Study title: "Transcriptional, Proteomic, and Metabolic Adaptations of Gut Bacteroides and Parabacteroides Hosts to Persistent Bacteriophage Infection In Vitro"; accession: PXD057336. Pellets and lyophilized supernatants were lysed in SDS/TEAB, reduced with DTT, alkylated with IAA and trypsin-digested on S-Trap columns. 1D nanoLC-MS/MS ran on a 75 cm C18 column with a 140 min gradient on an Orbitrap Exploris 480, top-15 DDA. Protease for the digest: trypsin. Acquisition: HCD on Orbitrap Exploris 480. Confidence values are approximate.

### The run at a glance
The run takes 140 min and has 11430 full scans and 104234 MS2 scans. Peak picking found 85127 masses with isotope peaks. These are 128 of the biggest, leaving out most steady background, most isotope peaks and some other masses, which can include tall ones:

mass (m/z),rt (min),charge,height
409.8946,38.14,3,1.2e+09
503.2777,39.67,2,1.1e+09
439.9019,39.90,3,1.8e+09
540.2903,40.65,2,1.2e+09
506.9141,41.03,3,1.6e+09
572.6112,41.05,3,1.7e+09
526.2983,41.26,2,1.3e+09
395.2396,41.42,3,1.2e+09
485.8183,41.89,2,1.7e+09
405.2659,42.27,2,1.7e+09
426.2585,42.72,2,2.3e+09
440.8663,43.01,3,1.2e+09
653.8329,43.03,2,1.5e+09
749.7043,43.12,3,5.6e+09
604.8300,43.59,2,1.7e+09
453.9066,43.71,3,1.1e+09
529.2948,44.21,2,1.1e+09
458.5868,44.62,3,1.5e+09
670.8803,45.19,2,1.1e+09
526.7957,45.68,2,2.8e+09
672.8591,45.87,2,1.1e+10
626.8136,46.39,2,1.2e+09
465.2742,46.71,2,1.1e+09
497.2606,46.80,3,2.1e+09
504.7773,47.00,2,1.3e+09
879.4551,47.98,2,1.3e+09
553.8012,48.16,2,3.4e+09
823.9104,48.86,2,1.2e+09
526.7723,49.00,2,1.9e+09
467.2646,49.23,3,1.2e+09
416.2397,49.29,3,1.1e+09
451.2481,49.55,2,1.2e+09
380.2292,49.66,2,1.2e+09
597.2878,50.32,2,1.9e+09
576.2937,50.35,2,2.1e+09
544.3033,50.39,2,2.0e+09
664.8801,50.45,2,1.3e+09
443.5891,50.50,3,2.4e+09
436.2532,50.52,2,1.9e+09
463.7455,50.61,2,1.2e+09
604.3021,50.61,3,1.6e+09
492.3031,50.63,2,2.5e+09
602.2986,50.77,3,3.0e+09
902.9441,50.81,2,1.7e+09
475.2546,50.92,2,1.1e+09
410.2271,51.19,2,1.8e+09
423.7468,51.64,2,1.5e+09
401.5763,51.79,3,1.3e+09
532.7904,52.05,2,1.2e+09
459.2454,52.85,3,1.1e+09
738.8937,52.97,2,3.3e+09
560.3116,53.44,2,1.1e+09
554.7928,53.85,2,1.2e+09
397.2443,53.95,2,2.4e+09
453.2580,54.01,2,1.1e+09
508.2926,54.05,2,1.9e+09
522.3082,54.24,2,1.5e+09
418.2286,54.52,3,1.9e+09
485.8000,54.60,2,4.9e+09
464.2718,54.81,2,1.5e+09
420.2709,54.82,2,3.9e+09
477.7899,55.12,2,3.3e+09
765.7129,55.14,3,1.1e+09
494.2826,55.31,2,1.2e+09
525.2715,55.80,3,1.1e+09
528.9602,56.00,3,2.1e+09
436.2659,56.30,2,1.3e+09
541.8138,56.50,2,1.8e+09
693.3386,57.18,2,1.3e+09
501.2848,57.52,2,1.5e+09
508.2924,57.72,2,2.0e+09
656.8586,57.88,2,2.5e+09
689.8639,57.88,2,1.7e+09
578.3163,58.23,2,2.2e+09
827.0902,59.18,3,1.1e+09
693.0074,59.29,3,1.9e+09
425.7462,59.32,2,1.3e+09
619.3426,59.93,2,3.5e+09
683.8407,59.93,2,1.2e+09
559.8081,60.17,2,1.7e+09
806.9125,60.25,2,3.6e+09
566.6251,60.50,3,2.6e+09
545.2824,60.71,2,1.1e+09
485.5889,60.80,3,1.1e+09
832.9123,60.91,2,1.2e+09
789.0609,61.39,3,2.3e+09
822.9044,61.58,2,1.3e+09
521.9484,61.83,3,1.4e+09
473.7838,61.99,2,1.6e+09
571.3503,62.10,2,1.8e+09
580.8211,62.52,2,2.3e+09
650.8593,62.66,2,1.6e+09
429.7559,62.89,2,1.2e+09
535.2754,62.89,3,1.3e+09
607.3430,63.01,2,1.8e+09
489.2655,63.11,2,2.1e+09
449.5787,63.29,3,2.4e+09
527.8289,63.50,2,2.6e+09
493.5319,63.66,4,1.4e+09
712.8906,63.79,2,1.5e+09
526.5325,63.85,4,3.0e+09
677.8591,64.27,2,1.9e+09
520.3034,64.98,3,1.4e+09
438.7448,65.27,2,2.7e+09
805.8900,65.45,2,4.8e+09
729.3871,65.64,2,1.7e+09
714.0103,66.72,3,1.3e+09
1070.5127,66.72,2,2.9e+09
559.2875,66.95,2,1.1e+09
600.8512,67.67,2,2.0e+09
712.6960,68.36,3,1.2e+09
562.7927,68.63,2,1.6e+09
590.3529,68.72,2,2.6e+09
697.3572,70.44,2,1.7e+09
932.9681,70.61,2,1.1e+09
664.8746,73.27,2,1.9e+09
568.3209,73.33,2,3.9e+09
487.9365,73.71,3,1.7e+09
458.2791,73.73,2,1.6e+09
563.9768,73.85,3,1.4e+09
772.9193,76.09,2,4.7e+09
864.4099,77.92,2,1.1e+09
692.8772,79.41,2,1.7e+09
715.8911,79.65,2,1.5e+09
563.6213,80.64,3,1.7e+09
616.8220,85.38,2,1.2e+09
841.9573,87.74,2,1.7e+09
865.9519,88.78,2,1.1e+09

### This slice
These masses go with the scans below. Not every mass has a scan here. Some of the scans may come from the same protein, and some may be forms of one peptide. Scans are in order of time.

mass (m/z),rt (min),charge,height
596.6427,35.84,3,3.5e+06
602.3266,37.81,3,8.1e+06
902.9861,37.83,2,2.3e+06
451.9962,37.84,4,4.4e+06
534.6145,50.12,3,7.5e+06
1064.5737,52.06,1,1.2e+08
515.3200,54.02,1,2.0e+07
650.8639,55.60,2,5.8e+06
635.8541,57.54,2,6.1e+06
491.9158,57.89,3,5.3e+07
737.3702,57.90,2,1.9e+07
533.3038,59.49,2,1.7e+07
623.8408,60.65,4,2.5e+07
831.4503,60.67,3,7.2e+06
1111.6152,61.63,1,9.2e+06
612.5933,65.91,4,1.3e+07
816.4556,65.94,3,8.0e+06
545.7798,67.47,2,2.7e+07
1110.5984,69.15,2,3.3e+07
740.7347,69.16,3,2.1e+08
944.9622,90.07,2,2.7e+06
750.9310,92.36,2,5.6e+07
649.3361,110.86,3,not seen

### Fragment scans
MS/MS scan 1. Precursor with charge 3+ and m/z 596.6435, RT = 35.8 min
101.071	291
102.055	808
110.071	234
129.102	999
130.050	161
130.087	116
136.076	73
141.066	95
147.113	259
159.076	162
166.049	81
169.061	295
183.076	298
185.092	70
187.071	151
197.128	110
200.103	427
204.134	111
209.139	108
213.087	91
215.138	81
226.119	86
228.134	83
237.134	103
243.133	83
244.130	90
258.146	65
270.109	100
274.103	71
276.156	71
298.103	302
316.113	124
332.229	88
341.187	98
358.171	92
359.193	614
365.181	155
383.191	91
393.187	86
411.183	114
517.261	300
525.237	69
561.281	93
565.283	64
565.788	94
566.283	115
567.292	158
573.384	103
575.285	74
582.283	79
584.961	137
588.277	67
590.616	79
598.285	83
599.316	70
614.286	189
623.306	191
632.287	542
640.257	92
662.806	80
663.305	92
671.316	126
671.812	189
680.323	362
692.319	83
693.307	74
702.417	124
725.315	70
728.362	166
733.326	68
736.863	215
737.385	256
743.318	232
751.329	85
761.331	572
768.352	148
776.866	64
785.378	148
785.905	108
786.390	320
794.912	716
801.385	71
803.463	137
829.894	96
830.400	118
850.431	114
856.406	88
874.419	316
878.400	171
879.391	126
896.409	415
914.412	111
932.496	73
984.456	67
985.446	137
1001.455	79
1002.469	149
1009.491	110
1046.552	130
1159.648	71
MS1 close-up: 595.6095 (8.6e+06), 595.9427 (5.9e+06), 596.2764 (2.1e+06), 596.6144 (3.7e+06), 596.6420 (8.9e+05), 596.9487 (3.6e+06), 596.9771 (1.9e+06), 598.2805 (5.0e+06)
Candidate sequences: no confident match

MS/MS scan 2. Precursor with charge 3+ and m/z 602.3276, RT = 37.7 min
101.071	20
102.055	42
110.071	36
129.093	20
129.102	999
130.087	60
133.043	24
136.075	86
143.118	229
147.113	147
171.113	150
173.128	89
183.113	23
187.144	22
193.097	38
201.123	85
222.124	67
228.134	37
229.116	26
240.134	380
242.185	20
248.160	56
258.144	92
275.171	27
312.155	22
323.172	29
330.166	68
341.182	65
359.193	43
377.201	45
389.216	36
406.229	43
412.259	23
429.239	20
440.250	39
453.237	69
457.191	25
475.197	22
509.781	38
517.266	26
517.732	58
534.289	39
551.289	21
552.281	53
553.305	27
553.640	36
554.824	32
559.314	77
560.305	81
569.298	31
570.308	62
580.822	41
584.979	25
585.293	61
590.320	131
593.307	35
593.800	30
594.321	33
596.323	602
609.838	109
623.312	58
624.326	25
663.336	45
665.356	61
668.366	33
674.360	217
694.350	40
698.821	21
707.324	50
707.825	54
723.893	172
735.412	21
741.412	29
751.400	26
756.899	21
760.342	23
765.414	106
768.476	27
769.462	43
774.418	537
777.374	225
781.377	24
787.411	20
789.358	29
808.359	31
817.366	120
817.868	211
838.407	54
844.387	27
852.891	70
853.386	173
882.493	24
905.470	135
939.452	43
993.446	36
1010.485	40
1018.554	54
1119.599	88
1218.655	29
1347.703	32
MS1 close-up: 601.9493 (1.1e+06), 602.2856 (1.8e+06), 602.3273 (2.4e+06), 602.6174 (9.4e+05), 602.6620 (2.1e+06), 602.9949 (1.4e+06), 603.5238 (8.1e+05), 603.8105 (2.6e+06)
Candidate sequences:
#1 EKTVEVTLKNEQGTTK	99%
Identified fragments: y1 at 147.113; y2 at 248.160; y4 at 406.229; y5 at 534.289; y6 at 663.336; y7 at 777.374; y8 at 905.470; y8(2+) at 453.237; y9 at 1018.554; y9(2+) at 509.781; y10 at 1119.599; y10(2+) at 560.305; y11(2+) at 609.838; y12 at 1347.703; y12(2+) at 674.360; y13(2+) at 723.893; y14(2+) at 774.418; y15(3+) at 559.314; b2 at 258.144; b3 at 359.193; y1-H2O at 129.102; y1-NH3 at 130.087; y5-NH3 at 517.266; y7-NH3 at 760.342; y12-H2O(2+) at 665.356; y14-H2O(2+) at 765.414; b2-H2O at 240.134; b3-H2O at 341.182; b4-H2O at 440.250; b5-H2O at 569.298; b6-H2O at 668.366; b8-H2O at 882.493; a1 at 102.055; p-H2O(3+) at 596.323; internal TV-CO at 173.128; internal TV-H2O at 183.113; internal TV at 201.123; internal LK at 242.185; internal TVE-H2O at 312.155; internal TVE at 330.166; imm(Q) at 101.071
Probably mixed in: VAGYC(cam)DKATGSAAYNQK (3+, m/z 601.95): b2 at 171.113; b3 at 228.134; y2 at 275.171; y3 at 389.216; y4 at 552.281; y5 at 623.312; y6 at 694.350; y8 at 838.407; y9 at 939.452; y10 at 1010.485

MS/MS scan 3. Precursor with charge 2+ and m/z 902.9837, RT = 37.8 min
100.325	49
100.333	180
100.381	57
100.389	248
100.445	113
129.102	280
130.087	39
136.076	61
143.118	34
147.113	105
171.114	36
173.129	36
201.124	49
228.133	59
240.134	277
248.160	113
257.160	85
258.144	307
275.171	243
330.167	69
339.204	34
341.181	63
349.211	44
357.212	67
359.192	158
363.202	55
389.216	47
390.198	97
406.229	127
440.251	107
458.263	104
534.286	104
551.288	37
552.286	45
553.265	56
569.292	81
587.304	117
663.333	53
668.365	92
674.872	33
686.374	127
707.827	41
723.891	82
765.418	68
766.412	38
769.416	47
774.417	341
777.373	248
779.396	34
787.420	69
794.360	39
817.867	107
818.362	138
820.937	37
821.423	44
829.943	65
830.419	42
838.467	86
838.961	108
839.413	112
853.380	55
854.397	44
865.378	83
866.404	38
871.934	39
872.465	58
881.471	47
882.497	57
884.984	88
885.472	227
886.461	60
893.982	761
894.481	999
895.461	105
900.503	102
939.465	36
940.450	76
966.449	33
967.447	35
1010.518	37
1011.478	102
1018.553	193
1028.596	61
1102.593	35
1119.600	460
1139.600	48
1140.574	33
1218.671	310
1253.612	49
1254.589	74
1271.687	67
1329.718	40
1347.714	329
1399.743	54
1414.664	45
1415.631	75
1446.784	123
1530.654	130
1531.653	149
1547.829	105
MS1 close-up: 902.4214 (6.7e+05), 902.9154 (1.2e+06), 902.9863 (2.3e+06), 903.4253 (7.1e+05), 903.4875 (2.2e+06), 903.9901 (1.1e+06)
The same neutral mass as scan 2, in a different charge state and at about the same time. The peaks in common include that scan's y5, y6, y7, y9, y10, y12, y13(2+) and y14(2+).
Candidate sequences:
#1 EKTVEVTLKNEQGTTK	99%
Identified fragments: y1 at 147.113; y2 at 248.160; y3 at 349.211; y4 at 406.229; y5 at 534.286; y6 at 663.333; y7 at 777.373; y9 at 1018.553; y10 at 1119.600; y11 at 1218.671; y12 at 1347.714; y13 at 1446.784; y13(2+) at 723.891; y14 at 1547.829; y14(2+) at 774.417; y15(2+) at 838.467; b2 at 258.144; b3 at 359.192; b4 at 458.263; b5 at 587.304; b6 at 686.374; b7 at 787.420; b8 at 900.503; b9 at 1028.596; b11 at 1271.687; b12 at 1399.743; b15(2+) at 829.943; y1-H2O at 129.102; y1-NH3 at 130.087; y14-H2O(2+) at 765.418; b2-H2O at 240.134; b3-H2O at 341.181; b4-H2O at 440.251; b5-H2O at 569.292; b6-H2O at 668.365; b7-H2O at 769.416; b8-H2O at 882.497; b15-H2O(2+) at 820.937; b15-NH3(2+) at 821.423; p-H2O(2+) at 893.982; p-NH3(2+) at 894.481; internal TV-CO at 173.129; internal TV at 201.124; internal TVE at 330.167; y15(2+) M+1 at 838.961
Probably mixed in: VAGYC(cam)DKATGSAAYNQK (2+, m/z 902.42): b2 at 171.114; b3 at 228.133; y2 at 275.171; y3 at 389.216; y12 at 1253.612; b14 at 1415.631

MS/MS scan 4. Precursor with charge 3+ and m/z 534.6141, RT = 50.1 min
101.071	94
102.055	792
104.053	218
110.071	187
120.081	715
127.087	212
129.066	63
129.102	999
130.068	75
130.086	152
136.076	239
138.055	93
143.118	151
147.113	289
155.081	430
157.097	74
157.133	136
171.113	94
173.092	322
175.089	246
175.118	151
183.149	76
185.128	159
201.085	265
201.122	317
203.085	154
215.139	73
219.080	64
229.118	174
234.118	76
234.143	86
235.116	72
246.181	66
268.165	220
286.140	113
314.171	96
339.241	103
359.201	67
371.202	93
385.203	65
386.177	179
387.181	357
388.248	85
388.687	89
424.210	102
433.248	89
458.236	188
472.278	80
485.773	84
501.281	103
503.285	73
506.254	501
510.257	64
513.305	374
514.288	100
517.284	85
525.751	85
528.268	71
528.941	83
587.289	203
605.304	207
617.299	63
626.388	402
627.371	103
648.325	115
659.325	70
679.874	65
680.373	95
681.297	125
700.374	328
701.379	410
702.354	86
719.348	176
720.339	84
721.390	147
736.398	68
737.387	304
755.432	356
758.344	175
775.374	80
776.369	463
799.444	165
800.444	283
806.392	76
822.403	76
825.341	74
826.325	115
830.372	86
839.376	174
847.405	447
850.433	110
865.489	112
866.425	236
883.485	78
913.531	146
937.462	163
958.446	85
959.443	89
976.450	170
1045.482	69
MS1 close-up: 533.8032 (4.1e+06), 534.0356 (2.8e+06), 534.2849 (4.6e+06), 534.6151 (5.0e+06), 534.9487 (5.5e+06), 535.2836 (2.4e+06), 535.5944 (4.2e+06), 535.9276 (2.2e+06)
Candidate sequences:
#1 KVGLDIEAGNFSHSK	99%
Identified fragments: y1 at 147.113; y2 at 234.143; y3 at 371.202; y4 at 458.236; y5 at 605.304; y6 at 719.348; y7 at 776.369; y7(2+) at 388.687; y8 at 847.405; y8(2+) at 424.210; y9 at 976.450; y12(2+) at 659.325; b5 at 513.305; b6 at 626.388; b7 at 755.432; b9 at 883.485; y1-H2O at 129.102; y1-NH3 at 130.086; y5-H2O at 587.289; y8-NH3 at 830.372; y9-H2O at 958.446; b3-NH3 at 268.165; b9-H2O(2+) at 433.248; p-NH3(3+) at 528.941; internal GLD at 286.140; internal IEA at 314.171; imm(E) at 102.055; imm(H) at 110.071; imm(F) at 120.081; y9-H2O M+1 at 959.443

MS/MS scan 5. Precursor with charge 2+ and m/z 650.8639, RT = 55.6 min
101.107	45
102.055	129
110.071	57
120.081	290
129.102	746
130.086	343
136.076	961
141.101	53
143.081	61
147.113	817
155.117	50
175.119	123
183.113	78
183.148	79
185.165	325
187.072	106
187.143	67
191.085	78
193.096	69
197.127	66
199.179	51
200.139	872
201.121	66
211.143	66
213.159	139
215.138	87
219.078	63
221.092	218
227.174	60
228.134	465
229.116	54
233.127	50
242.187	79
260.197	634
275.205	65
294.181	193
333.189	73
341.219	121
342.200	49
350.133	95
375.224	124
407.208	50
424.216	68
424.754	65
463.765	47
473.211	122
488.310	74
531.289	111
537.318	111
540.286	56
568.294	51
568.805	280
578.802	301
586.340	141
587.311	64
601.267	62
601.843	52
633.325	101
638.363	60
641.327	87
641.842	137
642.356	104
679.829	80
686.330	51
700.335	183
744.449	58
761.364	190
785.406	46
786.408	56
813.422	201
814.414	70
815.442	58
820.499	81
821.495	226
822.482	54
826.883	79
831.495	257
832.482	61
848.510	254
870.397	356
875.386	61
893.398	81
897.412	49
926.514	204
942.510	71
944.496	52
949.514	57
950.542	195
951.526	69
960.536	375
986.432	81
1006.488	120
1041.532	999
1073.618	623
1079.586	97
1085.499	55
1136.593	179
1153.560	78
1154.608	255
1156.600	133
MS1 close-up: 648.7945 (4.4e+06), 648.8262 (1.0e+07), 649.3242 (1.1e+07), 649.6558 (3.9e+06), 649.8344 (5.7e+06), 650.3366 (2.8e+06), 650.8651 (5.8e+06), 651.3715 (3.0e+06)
Candidate sequences:
#1 SRNDQVLLDLK	99%
Identified fragments: y1 at 147.113; y2 at 260.197; y3 at 375.224; y4 at 488.310; b4 at 473.211; b5 at 601.267; b6 at 700.335; b7 at 813.422; b7(2+) at 407.208; b8 at 926.514; b8(2+) at 463.765; b9 at 1041.532; b10 at 1154.608; y1-H2O at 129.102; y1-NH3 at 130.086; y2-H2O at 242.187; b10-H2O at 1136.593; b10-H2O(2+) at 568.805; p-NH3(2+) at 642.356; internal QVL at 341.219; internal LLD at 342.200; imm(K) at 101.107

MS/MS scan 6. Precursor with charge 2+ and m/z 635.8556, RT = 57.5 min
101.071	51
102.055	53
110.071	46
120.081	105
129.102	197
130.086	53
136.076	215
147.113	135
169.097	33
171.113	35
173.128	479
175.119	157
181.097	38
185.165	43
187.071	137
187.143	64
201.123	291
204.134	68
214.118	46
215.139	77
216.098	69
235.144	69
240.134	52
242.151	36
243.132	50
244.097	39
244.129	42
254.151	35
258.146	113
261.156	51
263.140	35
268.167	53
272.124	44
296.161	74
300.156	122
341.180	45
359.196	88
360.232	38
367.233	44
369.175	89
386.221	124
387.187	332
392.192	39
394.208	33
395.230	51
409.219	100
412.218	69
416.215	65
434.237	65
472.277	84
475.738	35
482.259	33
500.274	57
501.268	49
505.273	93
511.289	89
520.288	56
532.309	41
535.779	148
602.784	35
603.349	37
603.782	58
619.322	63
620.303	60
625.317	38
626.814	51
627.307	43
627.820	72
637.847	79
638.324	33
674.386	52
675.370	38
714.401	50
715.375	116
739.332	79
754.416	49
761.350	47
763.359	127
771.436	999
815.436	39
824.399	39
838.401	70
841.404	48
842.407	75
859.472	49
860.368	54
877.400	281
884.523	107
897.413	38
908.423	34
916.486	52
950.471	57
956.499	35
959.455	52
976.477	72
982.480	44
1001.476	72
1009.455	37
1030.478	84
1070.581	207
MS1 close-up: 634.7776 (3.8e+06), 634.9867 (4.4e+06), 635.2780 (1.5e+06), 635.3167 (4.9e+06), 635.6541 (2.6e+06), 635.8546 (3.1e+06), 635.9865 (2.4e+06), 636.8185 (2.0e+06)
Candidate sequences:
#1 SLGEIPAATAVNK	99%
Identified fragments: y1 at 147.113; y2 at 261.156; y5 at 532.309; y6 at 603.349; y7 at 674.386; y8 at 771.436; y8(2+) at 386.221; y9 at 884.523; y11 at 1070.581; b2 at 201.123; b3 at 258.146; b4 at 387.187; b5 at 500.274; y1-H2O at 129.102; y1-NH3 at 130.086; y2-NH3 at 244.129; y8-NH3 at 754.416; b3-H2O at 240.134; b4-H2O at 369.175; b5-H2O at 482.259; a2 at 173.128; a5 at 472.277; internal LGE at 300.156; internal PAAT at 341.180; internal PAATA at 412.218; internal PAATAV at 511.289; imm(E) at 102.055

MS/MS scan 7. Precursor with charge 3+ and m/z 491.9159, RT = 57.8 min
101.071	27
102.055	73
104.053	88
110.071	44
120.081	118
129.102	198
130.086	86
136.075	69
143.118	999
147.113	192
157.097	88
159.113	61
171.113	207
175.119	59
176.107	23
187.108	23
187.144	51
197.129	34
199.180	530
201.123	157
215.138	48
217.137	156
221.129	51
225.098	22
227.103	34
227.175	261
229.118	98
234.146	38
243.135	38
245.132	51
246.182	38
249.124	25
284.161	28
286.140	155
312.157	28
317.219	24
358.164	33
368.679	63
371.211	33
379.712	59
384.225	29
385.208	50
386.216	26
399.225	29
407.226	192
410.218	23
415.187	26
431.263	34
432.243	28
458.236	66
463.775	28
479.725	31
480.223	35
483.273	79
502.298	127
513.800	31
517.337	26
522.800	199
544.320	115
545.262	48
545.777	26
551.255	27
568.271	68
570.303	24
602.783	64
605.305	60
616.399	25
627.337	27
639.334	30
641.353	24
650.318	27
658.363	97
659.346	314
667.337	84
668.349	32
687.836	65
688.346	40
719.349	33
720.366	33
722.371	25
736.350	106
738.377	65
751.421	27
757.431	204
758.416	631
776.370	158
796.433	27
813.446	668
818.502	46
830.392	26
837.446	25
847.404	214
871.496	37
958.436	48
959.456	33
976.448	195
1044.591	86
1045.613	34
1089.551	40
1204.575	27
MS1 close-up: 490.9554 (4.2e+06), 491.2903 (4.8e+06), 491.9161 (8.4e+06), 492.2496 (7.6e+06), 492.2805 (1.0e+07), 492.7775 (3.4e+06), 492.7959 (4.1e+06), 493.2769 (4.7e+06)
Compared with scan 4, this peptide measures about 128.09 Da lighter. The peaks in common include that scan's y1, y2, y4, y5, y6, y7, y8 and y9. Shifted by that mass: scan 4's b5 to 385.208 (b4 here), b7 to 627.337 (b6 here).
Candidate sequences:
#1 VGLDIEAGNFSHSK	99%
Identified fragments: y1 at 147.113; y2 at 234.146; y4 at 458.236; y5 at 605.305; y6 at 719.349; y7 at 776.370; y8 at 847.404; y9 at 976.448; y11(2+) at 602.783; y13(2+) at 687.836; b2 at 157.097; b4 at 385.208; b6 at 627.337; y1-NH3 at 130.086; y9-H2O at 958.436; y9-H2O(2+) at 479.725; y12-H2O(2+) at 650.318; a2 at 129.102; internal GLD at 286.140; internal DIE at 358.164; internal GLDI at 399.225; imm(E) at 102.055; imm(H) at 110.071; imm(F) at 120.081; y9-H2O(2+) M+1 at 480.223
Probably mixed in: MLSVPETTVIKEK (3+, m/z 492.28): b2 at 245.132; y4 at 517.337; y5 at 616.399; y7 at 818.502; y9 at 1044.591

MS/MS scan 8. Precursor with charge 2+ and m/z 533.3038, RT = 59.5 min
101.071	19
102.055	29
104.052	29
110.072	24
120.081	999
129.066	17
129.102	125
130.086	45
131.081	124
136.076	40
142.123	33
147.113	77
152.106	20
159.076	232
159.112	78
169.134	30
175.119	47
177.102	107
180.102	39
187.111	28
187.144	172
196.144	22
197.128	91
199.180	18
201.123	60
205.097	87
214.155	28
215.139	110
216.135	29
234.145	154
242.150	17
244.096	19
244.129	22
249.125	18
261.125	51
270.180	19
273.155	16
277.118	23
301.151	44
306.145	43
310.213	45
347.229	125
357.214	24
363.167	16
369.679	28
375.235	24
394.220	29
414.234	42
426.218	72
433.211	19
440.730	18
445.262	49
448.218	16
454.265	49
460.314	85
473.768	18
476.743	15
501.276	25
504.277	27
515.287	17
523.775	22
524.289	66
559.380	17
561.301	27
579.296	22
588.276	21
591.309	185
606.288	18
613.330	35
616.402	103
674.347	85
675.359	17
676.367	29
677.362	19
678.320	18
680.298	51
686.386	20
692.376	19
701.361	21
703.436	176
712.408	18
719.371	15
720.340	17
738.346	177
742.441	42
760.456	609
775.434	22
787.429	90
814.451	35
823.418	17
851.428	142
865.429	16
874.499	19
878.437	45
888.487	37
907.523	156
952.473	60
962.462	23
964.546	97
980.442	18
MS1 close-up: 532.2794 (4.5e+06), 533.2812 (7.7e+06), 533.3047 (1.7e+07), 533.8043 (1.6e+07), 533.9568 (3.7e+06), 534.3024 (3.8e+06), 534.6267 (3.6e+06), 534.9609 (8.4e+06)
Candidate sequences:
#1 TGFGSGVIISK	90%
Identified fragments: y1 at 147.113; y2 at 234.145; y3 at 347.229; y4 at 460.314; y5 at 559.380; y6 at 616.402; y7 at 703.436; y8 at 760.456; y9 at 907.523; y9(2+) at 454.265; y10 at 964.546; b2 at 159.076; b3 at 306.145; b4 at 363.167; b7 at 606.288; b8 at 719.371; y1-H2O at 129.102; y1-NH3 at 130.086; y2-H2O at 216.135; y8-H2O at 742.441; y9-H2O(2+) at 445.262; y10-H2O(2+) at 473.768; b7-H2O at 588.276; b8-H2O at 701.361; b9-H2O at 814.451; a2 at 131.081; internal GF-CO at 177.102; internal IS at 201.123; internal GF at 205.097; internal SGV at 244.129; internal GVI at 270.180; internal GSGV at 301.151; internal SGVI at 357.214; imm(F) at 120.081
Probably mixed in: LTLM(ox)SESLR (2+, m/z 533.28): y1 at 175.119; b2 at 215.139; y3 at 375.235; y4 at 504.277; y5 at 591.309; y6 at 738.346; y7 at 851.428; y8 at 952.473

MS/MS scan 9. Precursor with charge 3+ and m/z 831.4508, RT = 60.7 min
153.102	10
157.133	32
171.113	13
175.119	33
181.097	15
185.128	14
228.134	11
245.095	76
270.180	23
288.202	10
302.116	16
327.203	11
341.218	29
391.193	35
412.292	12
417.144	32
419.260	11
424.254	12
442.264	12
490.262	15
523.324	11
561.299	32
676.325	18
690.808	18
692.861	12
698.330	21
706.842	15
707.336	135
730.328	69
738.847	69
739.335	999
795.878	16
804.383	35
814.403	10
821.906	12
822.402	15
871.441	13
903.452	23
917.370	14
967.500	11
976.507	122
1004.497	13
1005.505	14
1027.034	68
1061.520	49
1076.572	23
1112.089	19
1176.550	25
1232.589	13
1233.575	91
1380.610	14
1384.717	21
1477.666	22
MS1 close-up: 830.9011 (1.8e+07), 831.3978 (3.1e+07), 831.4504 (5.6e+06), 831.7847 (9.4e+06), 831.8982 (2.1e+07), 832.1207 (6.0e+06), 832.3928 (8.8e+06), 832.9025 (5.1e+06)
Candidate sequences:
#1 LGVAVTPLVEEPGDTQRPVDKSGK	90%
Identified fragments: y4 at 419.260; y13 at 1384.717; y13(2+) at 692.861; y15(2+) at 821.906; y16(2+) at 871.441; y18(2+) at 976.507; y19(2+) at 1027.034; y20(2+) at 1076.572; y21(2+) at 1112.089; b2 at 171.113; b3 at 270.180; b4 at 341.218; y18-H2O(2+) at 967.500; b2-H2O at 153.102; b6-H2O at 523.324; y15(2+) M+1 at 822.402
Probably mixed in: ALPM(ox)GNGTVQDAVTDR (2+, m/z 830.90): y1 at 175.119; b2 at 185.128; y3 at 391.193; y4 at 490.262; y5 at 561.299; y6 at 676.325; y7 at 804.383; y8 at 903.452; y9 at 1004.497; y10 at 1061.520; y12 at 1232.589

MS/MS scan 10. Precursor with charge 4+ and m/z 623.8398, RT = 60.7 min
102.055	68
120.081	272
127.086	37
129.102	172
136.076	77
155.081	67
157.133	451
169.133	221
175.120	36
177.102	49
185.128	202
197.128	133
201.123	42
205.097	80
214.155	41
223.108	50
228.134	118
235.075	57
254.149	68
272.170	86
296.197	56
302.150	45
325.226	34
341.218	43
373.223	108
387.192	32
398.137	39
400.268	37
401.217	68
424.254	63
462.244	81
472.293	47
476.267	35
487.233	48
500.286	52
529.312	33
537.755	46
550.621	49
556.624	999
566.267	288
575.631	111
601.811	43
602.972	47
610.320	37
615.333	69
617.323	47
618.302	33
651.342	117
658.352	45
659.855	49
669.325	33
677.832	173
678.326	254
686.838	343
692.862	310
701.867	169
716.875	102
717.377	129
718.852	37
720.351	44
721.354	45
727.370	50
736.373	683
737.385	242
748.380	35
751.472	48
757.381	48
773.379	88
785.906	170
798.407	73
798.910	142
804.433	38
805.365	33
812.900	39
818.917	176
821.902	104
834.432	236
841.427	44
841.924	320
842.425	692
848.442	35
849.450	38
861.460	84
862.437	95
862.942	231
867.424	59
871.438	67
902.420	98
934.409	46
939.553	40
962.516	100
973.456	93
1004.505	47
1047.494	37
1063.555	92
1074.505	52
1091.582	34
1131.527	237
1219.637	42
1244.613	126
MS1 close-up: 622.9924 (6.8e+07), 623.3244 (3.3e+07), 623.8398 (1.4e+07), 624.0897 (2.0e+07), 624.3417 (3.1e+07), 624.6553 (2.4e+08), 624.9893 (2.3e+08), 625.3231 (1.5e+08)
Same neutral mass as scan 9, in a different charge state and at about the same time. Recurring here: scan 9's b4, y13(2+), y15(2+) and y16(2+).
Candidate sequences:
#1 LGVAVTPLVEEPGDTQRPVDKSGK	90%
Identified fragments: y13(2+) at 692.862; y13(3+) at 462.244; y14(2+) at 757.381; y15(2+) at 821.902; y16(2+) at 871.438; y18(3+) at 651.342; b4 at 341.218; b8 at 751.472; y1-H2O at 129.102; y14-H2O(2+) at 748.380; y15-H2O(2+) at 812.900; y16-H2O(2+) at 862.437; imm(E) at 102.055
Probably mixed in: FGPVVQIGTAEDEEKPR (3+, m/z 624.66): y1 at 175.120; b2 at 205.097; y2 at 272.170; b3 at 302.150; y3 at 400.268; b4 at 401.217; b5 at 500.286; y4 at 529.312; y5 at 658.352; y6 at 773.379; y7 at 902.420; y8 at 973.456; y9 at 1074.505; y10 at 1131.527; y11 at 1244.613

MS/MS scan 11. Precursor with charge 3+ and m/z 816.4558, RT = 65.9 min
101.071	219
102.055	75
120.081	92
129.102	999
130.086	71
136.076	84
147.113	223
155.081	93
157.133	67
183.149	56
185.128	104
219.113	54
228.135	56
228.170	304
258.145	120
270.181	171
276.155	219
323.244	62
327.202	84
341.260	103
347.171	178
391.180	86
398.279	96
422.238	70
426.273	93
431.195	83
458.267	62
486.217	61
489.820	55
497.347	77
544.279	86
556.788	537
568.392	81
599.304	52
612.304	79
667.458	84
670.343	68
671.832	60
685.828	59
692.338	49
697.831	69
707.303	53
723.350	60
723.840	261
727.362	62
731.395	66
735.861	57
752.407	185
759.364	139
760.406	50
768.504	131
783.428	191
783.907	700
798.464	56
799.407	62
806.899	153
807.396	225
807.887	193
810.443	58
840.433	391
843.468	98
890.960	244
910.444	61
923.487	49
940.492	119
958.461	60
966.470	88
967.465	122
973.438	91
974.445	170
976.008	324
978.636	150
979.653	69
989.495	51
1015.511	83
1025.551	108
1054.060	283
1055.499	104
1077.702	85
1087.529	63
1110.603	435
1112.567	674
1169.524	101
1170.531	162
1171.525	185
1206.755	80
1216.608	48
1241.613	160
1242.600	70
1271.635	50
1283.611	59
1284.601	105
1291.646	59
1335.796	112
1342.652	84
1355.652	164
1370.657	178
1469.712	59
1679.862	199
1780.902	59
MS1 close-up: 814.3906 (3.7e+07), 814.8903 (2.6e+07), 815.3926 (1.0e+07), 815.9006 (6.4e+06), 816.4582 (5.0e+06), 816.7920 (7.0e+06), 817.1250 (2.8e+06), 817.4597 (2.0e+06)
Candidate sequences:
#1 VKLGVAVTPLVEEPGDTQRPVDK	99%
Identified fragments: y1 at 147.113; y4 at 458.267; y7 at 843.468; y7(2+) at 422.238; y9 at 1015.511; y10 at 1112.567; y10(2+) at 556.788; y11 at 1241.613; y12 at 1370.657; y12(2+) at 685.828; y13 at 1469.712; y15 at 1679.862; y15(2+) at 840.433; y16 at 1780.902; y16(2+) at 890.960; y17(2+) at 940.492; y18(2+) at 976.008; y19(2+) at 1025.551; y20(2+) at 1054.060; y21(2+) at 1110.603; y22(3+) at 783.428; b2 at 228.170; b3 at 341.260; b4 at 398.279; b5 at 497.347; b6 at 568.392; b7 at 667.458; b8 at 768.504; b10 at 978.636; b10(2+) at 489.820; b11 at 1077.702; b12 at 1206.755; b13 at 1335.796; y1-H2O at 129.102; y1-NH3 at 130.086; y11-H2O(2+) at 612.304; b3-H2O at 323.244; p-H2O(3+) at 810.443; internal PG at 155.081; internal GVA at 228.135; internal LGV at 270.181; internal GVAV at 327.202; imm(Q) at 101.071; imm(E) at 102.055

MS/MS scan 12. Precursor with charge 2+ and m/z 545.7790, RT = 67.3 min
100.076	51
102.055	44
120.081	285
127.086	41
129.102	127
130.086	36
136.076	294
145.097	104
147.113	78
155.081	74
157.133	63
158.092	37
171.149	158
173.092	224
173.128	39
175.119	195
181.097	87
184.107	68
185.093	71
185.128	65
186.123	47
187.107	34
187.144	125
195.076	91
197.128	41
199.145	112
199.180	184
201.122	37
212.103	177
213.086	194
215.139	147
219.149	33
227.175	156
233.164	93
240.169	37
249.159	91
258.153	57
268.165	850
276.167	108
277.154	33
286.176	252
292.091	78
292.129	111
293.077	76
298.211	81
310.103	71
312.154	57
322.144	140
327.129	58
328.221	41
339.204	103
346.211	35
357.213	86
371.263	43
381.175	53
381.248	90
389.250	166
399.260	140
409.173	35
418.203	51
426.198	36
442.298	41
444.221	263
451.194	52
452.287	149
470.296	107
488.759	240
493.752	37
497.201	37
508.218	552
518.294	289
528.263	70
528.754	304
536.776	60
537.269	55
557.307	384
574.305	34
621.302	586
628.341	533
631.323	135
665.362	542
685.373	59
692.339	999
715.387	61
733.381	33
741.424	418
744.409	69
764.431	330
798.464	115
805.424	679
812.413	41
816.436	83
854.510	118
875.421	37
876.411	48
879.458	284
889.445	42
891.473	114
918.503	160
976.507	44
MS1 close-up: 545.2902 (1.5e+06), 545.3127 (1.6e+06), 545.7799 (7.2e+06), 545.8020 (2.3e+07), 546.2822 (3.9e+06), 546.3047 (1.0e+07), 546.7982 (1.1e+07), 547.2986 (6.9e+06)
Candidate sequences:
#1 NPDVFELTR	99%
Identified fragments: y1 at 175.119; y2 at 276.167; y3 at 389.250; y4 at 518.294; y5 at 665.362; y6 at 764.431; y7 at 879.458; y8 at 976.507; y8(2+) at 488.759; b2 at 212.103; b3 at 327.129; b4 at 426.198; y1-NH3 at 158.092; y2-H2O at 258.153; b2-NH3 at 195.076; b3-NH3 at 310.103; b4-NH3 at 409.173; a2 at 184.107; p-H2O(2+) at 536.776; p-NH3(2+) at 537.269; internal PDV at 312.154; imm(E) at 102.055; imm(F) at 120.081
Probably mixed in: ATILALGEM(ox)R (2+, m/z 545.80): b2 at 173.092; b3 at 286.176; b4 at 399.260; y3 at 451.194; b5 at 470.296; y4 at 508.218; y5 at 621.302; y6 at 692.339; y7 at 805.424; y8 at 918.503

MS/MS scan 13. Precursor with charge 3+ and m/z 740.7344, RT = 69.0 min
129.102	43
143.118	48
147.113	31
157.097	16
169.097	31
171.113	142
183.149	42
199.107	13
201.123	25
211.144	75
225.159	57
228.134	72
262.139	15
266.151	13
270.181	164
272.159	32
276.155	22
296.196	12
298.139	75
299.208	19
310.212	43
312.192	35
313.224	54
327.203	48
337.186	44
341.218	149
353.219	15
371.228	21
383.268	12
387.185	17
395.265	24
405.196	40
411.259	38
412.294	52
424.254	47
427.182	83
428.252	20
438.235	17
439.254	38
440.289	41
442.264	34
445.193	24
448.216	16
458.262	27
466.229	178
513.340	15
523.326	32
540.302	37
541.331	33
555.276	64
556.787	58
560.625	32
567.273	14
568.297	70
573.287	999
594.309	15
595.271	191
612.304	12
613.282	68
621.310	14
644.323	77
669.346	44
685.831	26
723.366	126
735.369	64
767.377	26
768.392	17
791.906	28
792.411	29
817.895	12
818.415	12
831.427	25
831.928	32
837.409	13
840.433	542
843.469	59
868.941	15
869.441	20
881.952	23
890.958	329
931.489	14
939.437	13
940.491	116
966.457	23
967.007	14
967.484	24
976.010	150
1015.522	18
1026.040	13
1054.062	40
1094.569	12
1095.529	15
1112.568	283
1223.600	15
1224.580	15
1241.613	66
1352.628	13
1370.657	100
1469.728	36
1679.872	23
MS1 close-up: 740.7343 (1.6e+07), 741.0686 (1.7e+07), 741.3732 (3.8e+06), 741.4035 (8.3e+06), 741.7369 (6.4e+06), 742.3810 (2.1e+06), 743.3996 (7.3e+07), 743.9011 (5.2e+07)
Relative to scan 11, the neutral mass is about 227.16 Da lighter. Shared peaks include scan 11's y12(2+), y13, y15, y15(2+), y16(2+), y17(2+), y18(2+) and y20(2+). Shifted by that mass: scan 11's b4 to 171.113 (b2 here), b5 to 270.181 (b3 here), b6 to 341.218 (b4 here), b7 to 440.289 (b5 here), b8 to 541.331 (b6 here).
Candidate sequences:
#1 LGVAVTPLVEEPGDTQRPVDK	99%
Identified fragments: y1 at 147.113; y2 at 262.139; y4 at 458.262; y7 at 843.469; y9 at 1015.522; y10 at 1112.568; y10(2+) at 556.787; y11 at 1241.613; y11(2+) at 621.310; y12 at 1370.657; y12(2+) at 685.831; y13 at 1469.728; y13(2+) at 735.369; y14(2+) at 791.906; y15 at 1679.872; y15(2+) at 840.433; y16(2+) at 890.958; y17(2+) at 940.491; y18(2+) at 976.010; y20(2+) at 1054.062; b2 at 171.113; b3 at 270.181; b4 at 341.218; b5 at 440.289; b6 at 541.331; y1-H2O at 129.102; y10-H2O at 1094.569; y11-H2O at 1223.600; y11-NH3 at 1224.580; y11-H2O(2+) at 612.304; y12-H2O at 1352.628; y15-H2O(2+) at 831.427; y15-NH3(2+) at 831.928; y16-H2O(2+) at 881.952; y17-H2O(2+) at 931.489; y18-H2O(2+) at 967.007; b6-H2O at 523.326; a2 at 143.118; a4 at 313.224; a5 at 412.294; a6 at 513.340; internal GV at 157.097; internal PL-CO at 183.149; internal TP at 199.107; internal VT at 201.123; internal PL at 211.144; internal GVA at 228.134; internal AVT at 272.159; internal PLV at 310.212; internal TPL at 312.192; internal GVAV at 327.203; internal VAVT at 371.228; internal VTPL at 411.259; internal PLVE at 439.254; internal PLVEE at 568.297; y14(2+) M+1 at 792.411

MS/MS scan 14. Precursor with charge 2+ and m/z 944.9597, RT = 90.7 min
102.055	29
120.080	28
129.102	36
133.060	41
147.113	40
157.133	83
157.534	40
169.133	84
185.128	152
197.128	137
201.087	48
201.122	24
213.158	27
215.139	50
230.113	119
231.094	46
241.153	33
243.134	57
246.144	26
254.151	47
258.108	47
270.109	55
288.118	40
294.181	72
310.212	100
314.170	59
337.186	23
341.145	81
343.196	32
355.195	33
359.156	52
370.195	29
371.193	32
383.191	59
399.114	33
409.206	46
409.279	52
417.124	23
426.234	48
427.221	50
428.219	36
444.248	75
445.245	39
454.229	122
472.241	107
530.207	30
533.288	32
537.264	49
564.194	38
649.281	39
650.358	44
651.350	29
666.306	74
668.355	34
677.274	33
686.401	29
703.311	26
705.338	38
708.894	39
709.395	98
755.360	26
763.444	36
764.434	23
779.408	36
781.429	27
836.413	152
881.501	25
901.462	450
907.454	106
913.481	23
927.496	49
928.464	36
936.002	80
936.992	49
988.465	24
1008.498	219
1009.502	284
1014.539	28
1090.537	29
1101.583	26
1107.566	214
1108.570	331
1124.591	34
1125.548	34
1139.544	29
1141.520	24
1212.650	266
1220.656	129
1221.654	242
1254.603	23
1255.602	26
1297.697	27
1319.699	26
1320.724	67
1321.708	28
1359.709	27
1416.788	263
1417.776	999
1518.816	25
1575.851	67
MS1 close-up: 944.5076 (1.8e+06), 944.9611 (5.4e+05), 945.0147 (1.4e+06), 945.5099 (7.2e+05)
Candidate sequences:
#1 IEGDDFPTIPVGDSDALK	90%
Identified fragments: y1 at 147.113; y5 at 533.288; y7 at 705.338; y9 at 901.462; y10 at 1014.539; y12 at 1212.650; y13 at 1359.709; b2 at 243.134; b5 at 530.207; b6 at 677.274; b9 at 988.465; y1-H2O at 129.102; a2 at 215.139; a6 at 649.281; imm(E) at 102.055; imm(F) at 120.080

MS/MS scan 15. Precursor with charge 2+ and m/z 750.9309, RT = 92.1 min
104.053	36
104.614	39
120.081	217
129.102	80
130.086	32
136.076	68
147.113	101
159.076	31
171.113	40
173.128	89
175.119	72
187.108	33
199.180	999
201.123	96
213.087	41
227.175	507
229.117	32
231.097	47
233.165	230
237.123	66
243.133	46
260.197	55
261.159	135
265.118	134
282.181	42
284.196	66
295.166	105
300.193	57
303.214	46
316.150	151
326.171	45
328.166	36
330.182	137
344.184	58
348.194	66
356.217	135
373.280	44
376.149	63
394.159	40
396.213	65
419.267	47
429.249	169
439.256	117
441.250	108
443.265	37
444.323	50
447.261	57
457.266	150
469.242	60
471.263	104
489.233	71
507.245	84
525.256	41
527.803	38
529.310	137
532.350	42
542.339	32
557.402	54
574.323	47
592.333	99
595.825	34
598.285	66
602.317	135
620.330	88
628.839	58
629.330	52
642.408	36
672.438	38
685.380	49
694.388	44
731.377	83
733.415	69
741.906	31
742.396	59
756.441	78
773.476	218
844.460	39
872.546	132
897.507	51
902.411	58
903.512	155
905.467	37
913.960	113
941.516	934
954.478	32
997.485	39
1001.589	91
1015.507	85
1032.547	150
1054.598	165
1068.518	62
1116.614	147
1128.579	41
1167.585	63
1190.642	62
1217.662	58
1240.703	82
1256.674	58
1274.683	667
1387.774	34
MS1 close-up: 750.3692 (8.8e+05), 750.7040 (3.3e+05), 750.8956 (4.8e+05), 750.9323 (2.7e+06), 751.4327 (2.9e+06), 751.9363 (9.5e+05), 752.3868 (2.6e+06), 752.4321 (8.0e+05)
Candidate sequences:
#1 IIGTDEVTDLALIK	99%
Identified fragments: y1 at 147.113; y2 at 260.197; y3 at 373.280; y4 at 444.323; y5 at 557.402; y7 at 773.476; y8 at 872.546; y9 at 1001.589; y10 at 1116.614; y11 at 1217.662; y12 at 1274.683; y13 at 1387.774; y13(2+) at 694.388; b2 at 227.175; b3 at 284.196; b11 at 1128.579; y1-H2O at 129.102; y1-NH3 at 130.086; y12-H2O at 1256.674; y12-H2O(2+) at 628.839; y12-NH3(2+) at 629.330; y13-H2O(2+) at 685.380; a2 at 199.180; internal VTD at 316.150
Probably mixed in: FLSVLPLGGNNITR (2+, m/z 750.93): y1 at 175.119; b2 at 261.159; b3 at 348.194; b4 at 447.261; y7 at 731.377; y8 at 844.460; y9 at 941.516; y10 at 1054.598; y12 at 1240.703

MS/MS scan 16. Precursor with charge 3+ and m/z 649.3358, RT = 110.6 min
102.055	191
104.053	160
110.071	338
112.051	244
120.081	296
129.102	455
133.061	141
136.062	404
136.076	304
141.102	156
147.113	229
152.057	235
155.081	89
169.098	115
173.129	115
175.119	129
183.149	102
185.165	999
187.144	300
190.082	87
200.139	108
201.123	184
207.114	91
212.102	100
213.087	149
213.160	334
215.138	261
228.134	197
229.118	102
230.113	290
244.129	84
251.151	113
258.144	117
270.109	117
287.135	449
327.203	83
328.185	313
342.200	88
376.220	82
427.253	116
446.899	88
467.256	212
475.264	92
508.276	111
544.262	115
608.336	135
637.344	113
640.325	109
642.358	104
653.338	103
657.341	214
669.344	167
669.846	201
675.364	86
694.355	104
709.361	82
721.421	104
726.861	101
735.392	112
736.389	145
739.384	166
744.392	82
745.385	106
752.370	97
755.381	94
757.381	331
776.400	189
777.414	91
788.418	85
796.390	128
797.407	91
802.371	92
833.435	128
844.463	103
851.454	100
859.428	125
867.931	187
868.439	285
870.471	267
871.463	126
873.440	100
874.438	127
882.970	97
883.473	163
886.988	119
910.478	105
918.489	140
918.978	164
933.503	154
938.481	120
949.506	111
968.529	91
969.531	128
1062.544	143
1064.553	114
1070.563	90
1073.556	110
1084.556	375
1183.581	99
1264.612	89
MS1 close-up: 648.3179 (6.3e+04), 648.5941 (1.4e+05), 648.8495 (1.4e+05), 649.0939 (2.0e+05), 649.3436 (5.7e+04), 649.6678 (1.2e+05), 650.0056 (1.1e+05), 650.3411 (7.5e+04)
Candidate sequences: not identified

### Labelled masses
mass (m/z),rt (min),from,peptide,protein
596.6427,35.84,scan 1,unlabelled,-
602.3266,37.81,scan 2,EKTVEVTLKNEQGTTK,PDZ domain-containing protein (A0A412XUF4)
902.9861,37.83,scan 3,EKTVEVTLKNEQGTTK,PDZ domain-containing protein (A0A412XUF4)
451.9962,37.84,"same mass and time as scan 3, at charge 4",EKTVEVTLKNEQGTTK,PDZ domain-containing protein (A0A412XUF4)
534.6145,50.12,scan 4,KVGLDIEAGNFSHSK,Argininosuccinate lyase (A0A139KUG5)
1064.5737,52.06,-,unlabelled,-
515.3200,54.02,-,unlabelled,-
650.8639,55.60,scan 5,SRNDQVLLDLK,Argininosuccinate lyase (A0A139KUG5)
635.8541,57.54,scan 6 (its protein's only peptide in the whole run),SLGEIPAATAVNK,Uncharacterized protein (A0A6N2WF93) (rests on one peptide)
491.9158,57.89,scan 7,VGLDIEAGNFSHSK,Argininosuccinate lyase (A0A139KUG5)
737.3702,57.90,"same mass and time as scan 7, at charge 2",VGLDIEAGNFSHSK,Argininosuccinate lyase (A0A139KUG5)
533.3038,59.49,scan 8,TGFGSGVIISK,PDZ domain-containing protein (A0A412XUF4)
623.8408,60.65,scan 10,LGVAVTPLVEEPGDTQRPVDKSGK,PDZ domain-containing protein (A0A412XUF4)
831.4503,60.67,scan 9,LGVAVTPLVEEPGDTQRPVDKSGK,PDZ domain-containing protein (A0A412XUF4)
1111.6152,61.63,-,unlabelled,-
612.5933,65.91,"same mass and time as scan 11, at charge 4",VKLGVAVTPLVEEPGDTQRPVDK,PDZ domain-containing protein (A0A412XUF4)
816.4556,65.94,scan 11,VKLGVAVTPLVEEPGDTQRPVDK,PDZ domain-containing protein (A0A412XUF4)
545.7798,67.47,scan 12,NPDVFELTR,Argininosuccinate lyase (A0A139KUG5)
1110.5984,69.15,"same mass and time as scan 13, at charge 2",LGVAVTPLVEEPGDTQRPVDK,PDZ domain-containing protein (A0A412XUF4)
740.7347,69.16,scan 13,LGVAVTPLVEEPGDTQRPVDK,PDZ domain-containing protein (A0A412XUF4)
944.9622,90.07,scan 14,IEGDDFPTIPVGDSDALK,PDZ domain-containing protein (A0A412XUF4)
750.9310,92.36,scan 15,IIGTDEVTDLALIK,PDZ domain-containing protein (A0A412XUF4)
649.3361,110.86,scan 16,unlabelled,-

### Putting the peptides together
- Scans 2, 3, 8, 9, 10, 11, 13, 14 and 15: 7 peptides of PDZ domain-containing protein (DWW10_21410, A0A412XUF4, Bacteroides intestinalis). These scans cover residues 123-133, 164-195, 304-329 and 407-422 of its 524 residues.
- Scans 4, 5, 7 and 12: 4 peptides of Argininosuccinate lyase (HMPREF2531_04438, A0A139KUG5, Bacteroides intestinalis). These scans cover residues 109-119, 287-295 and 388-402 of its 446 residues.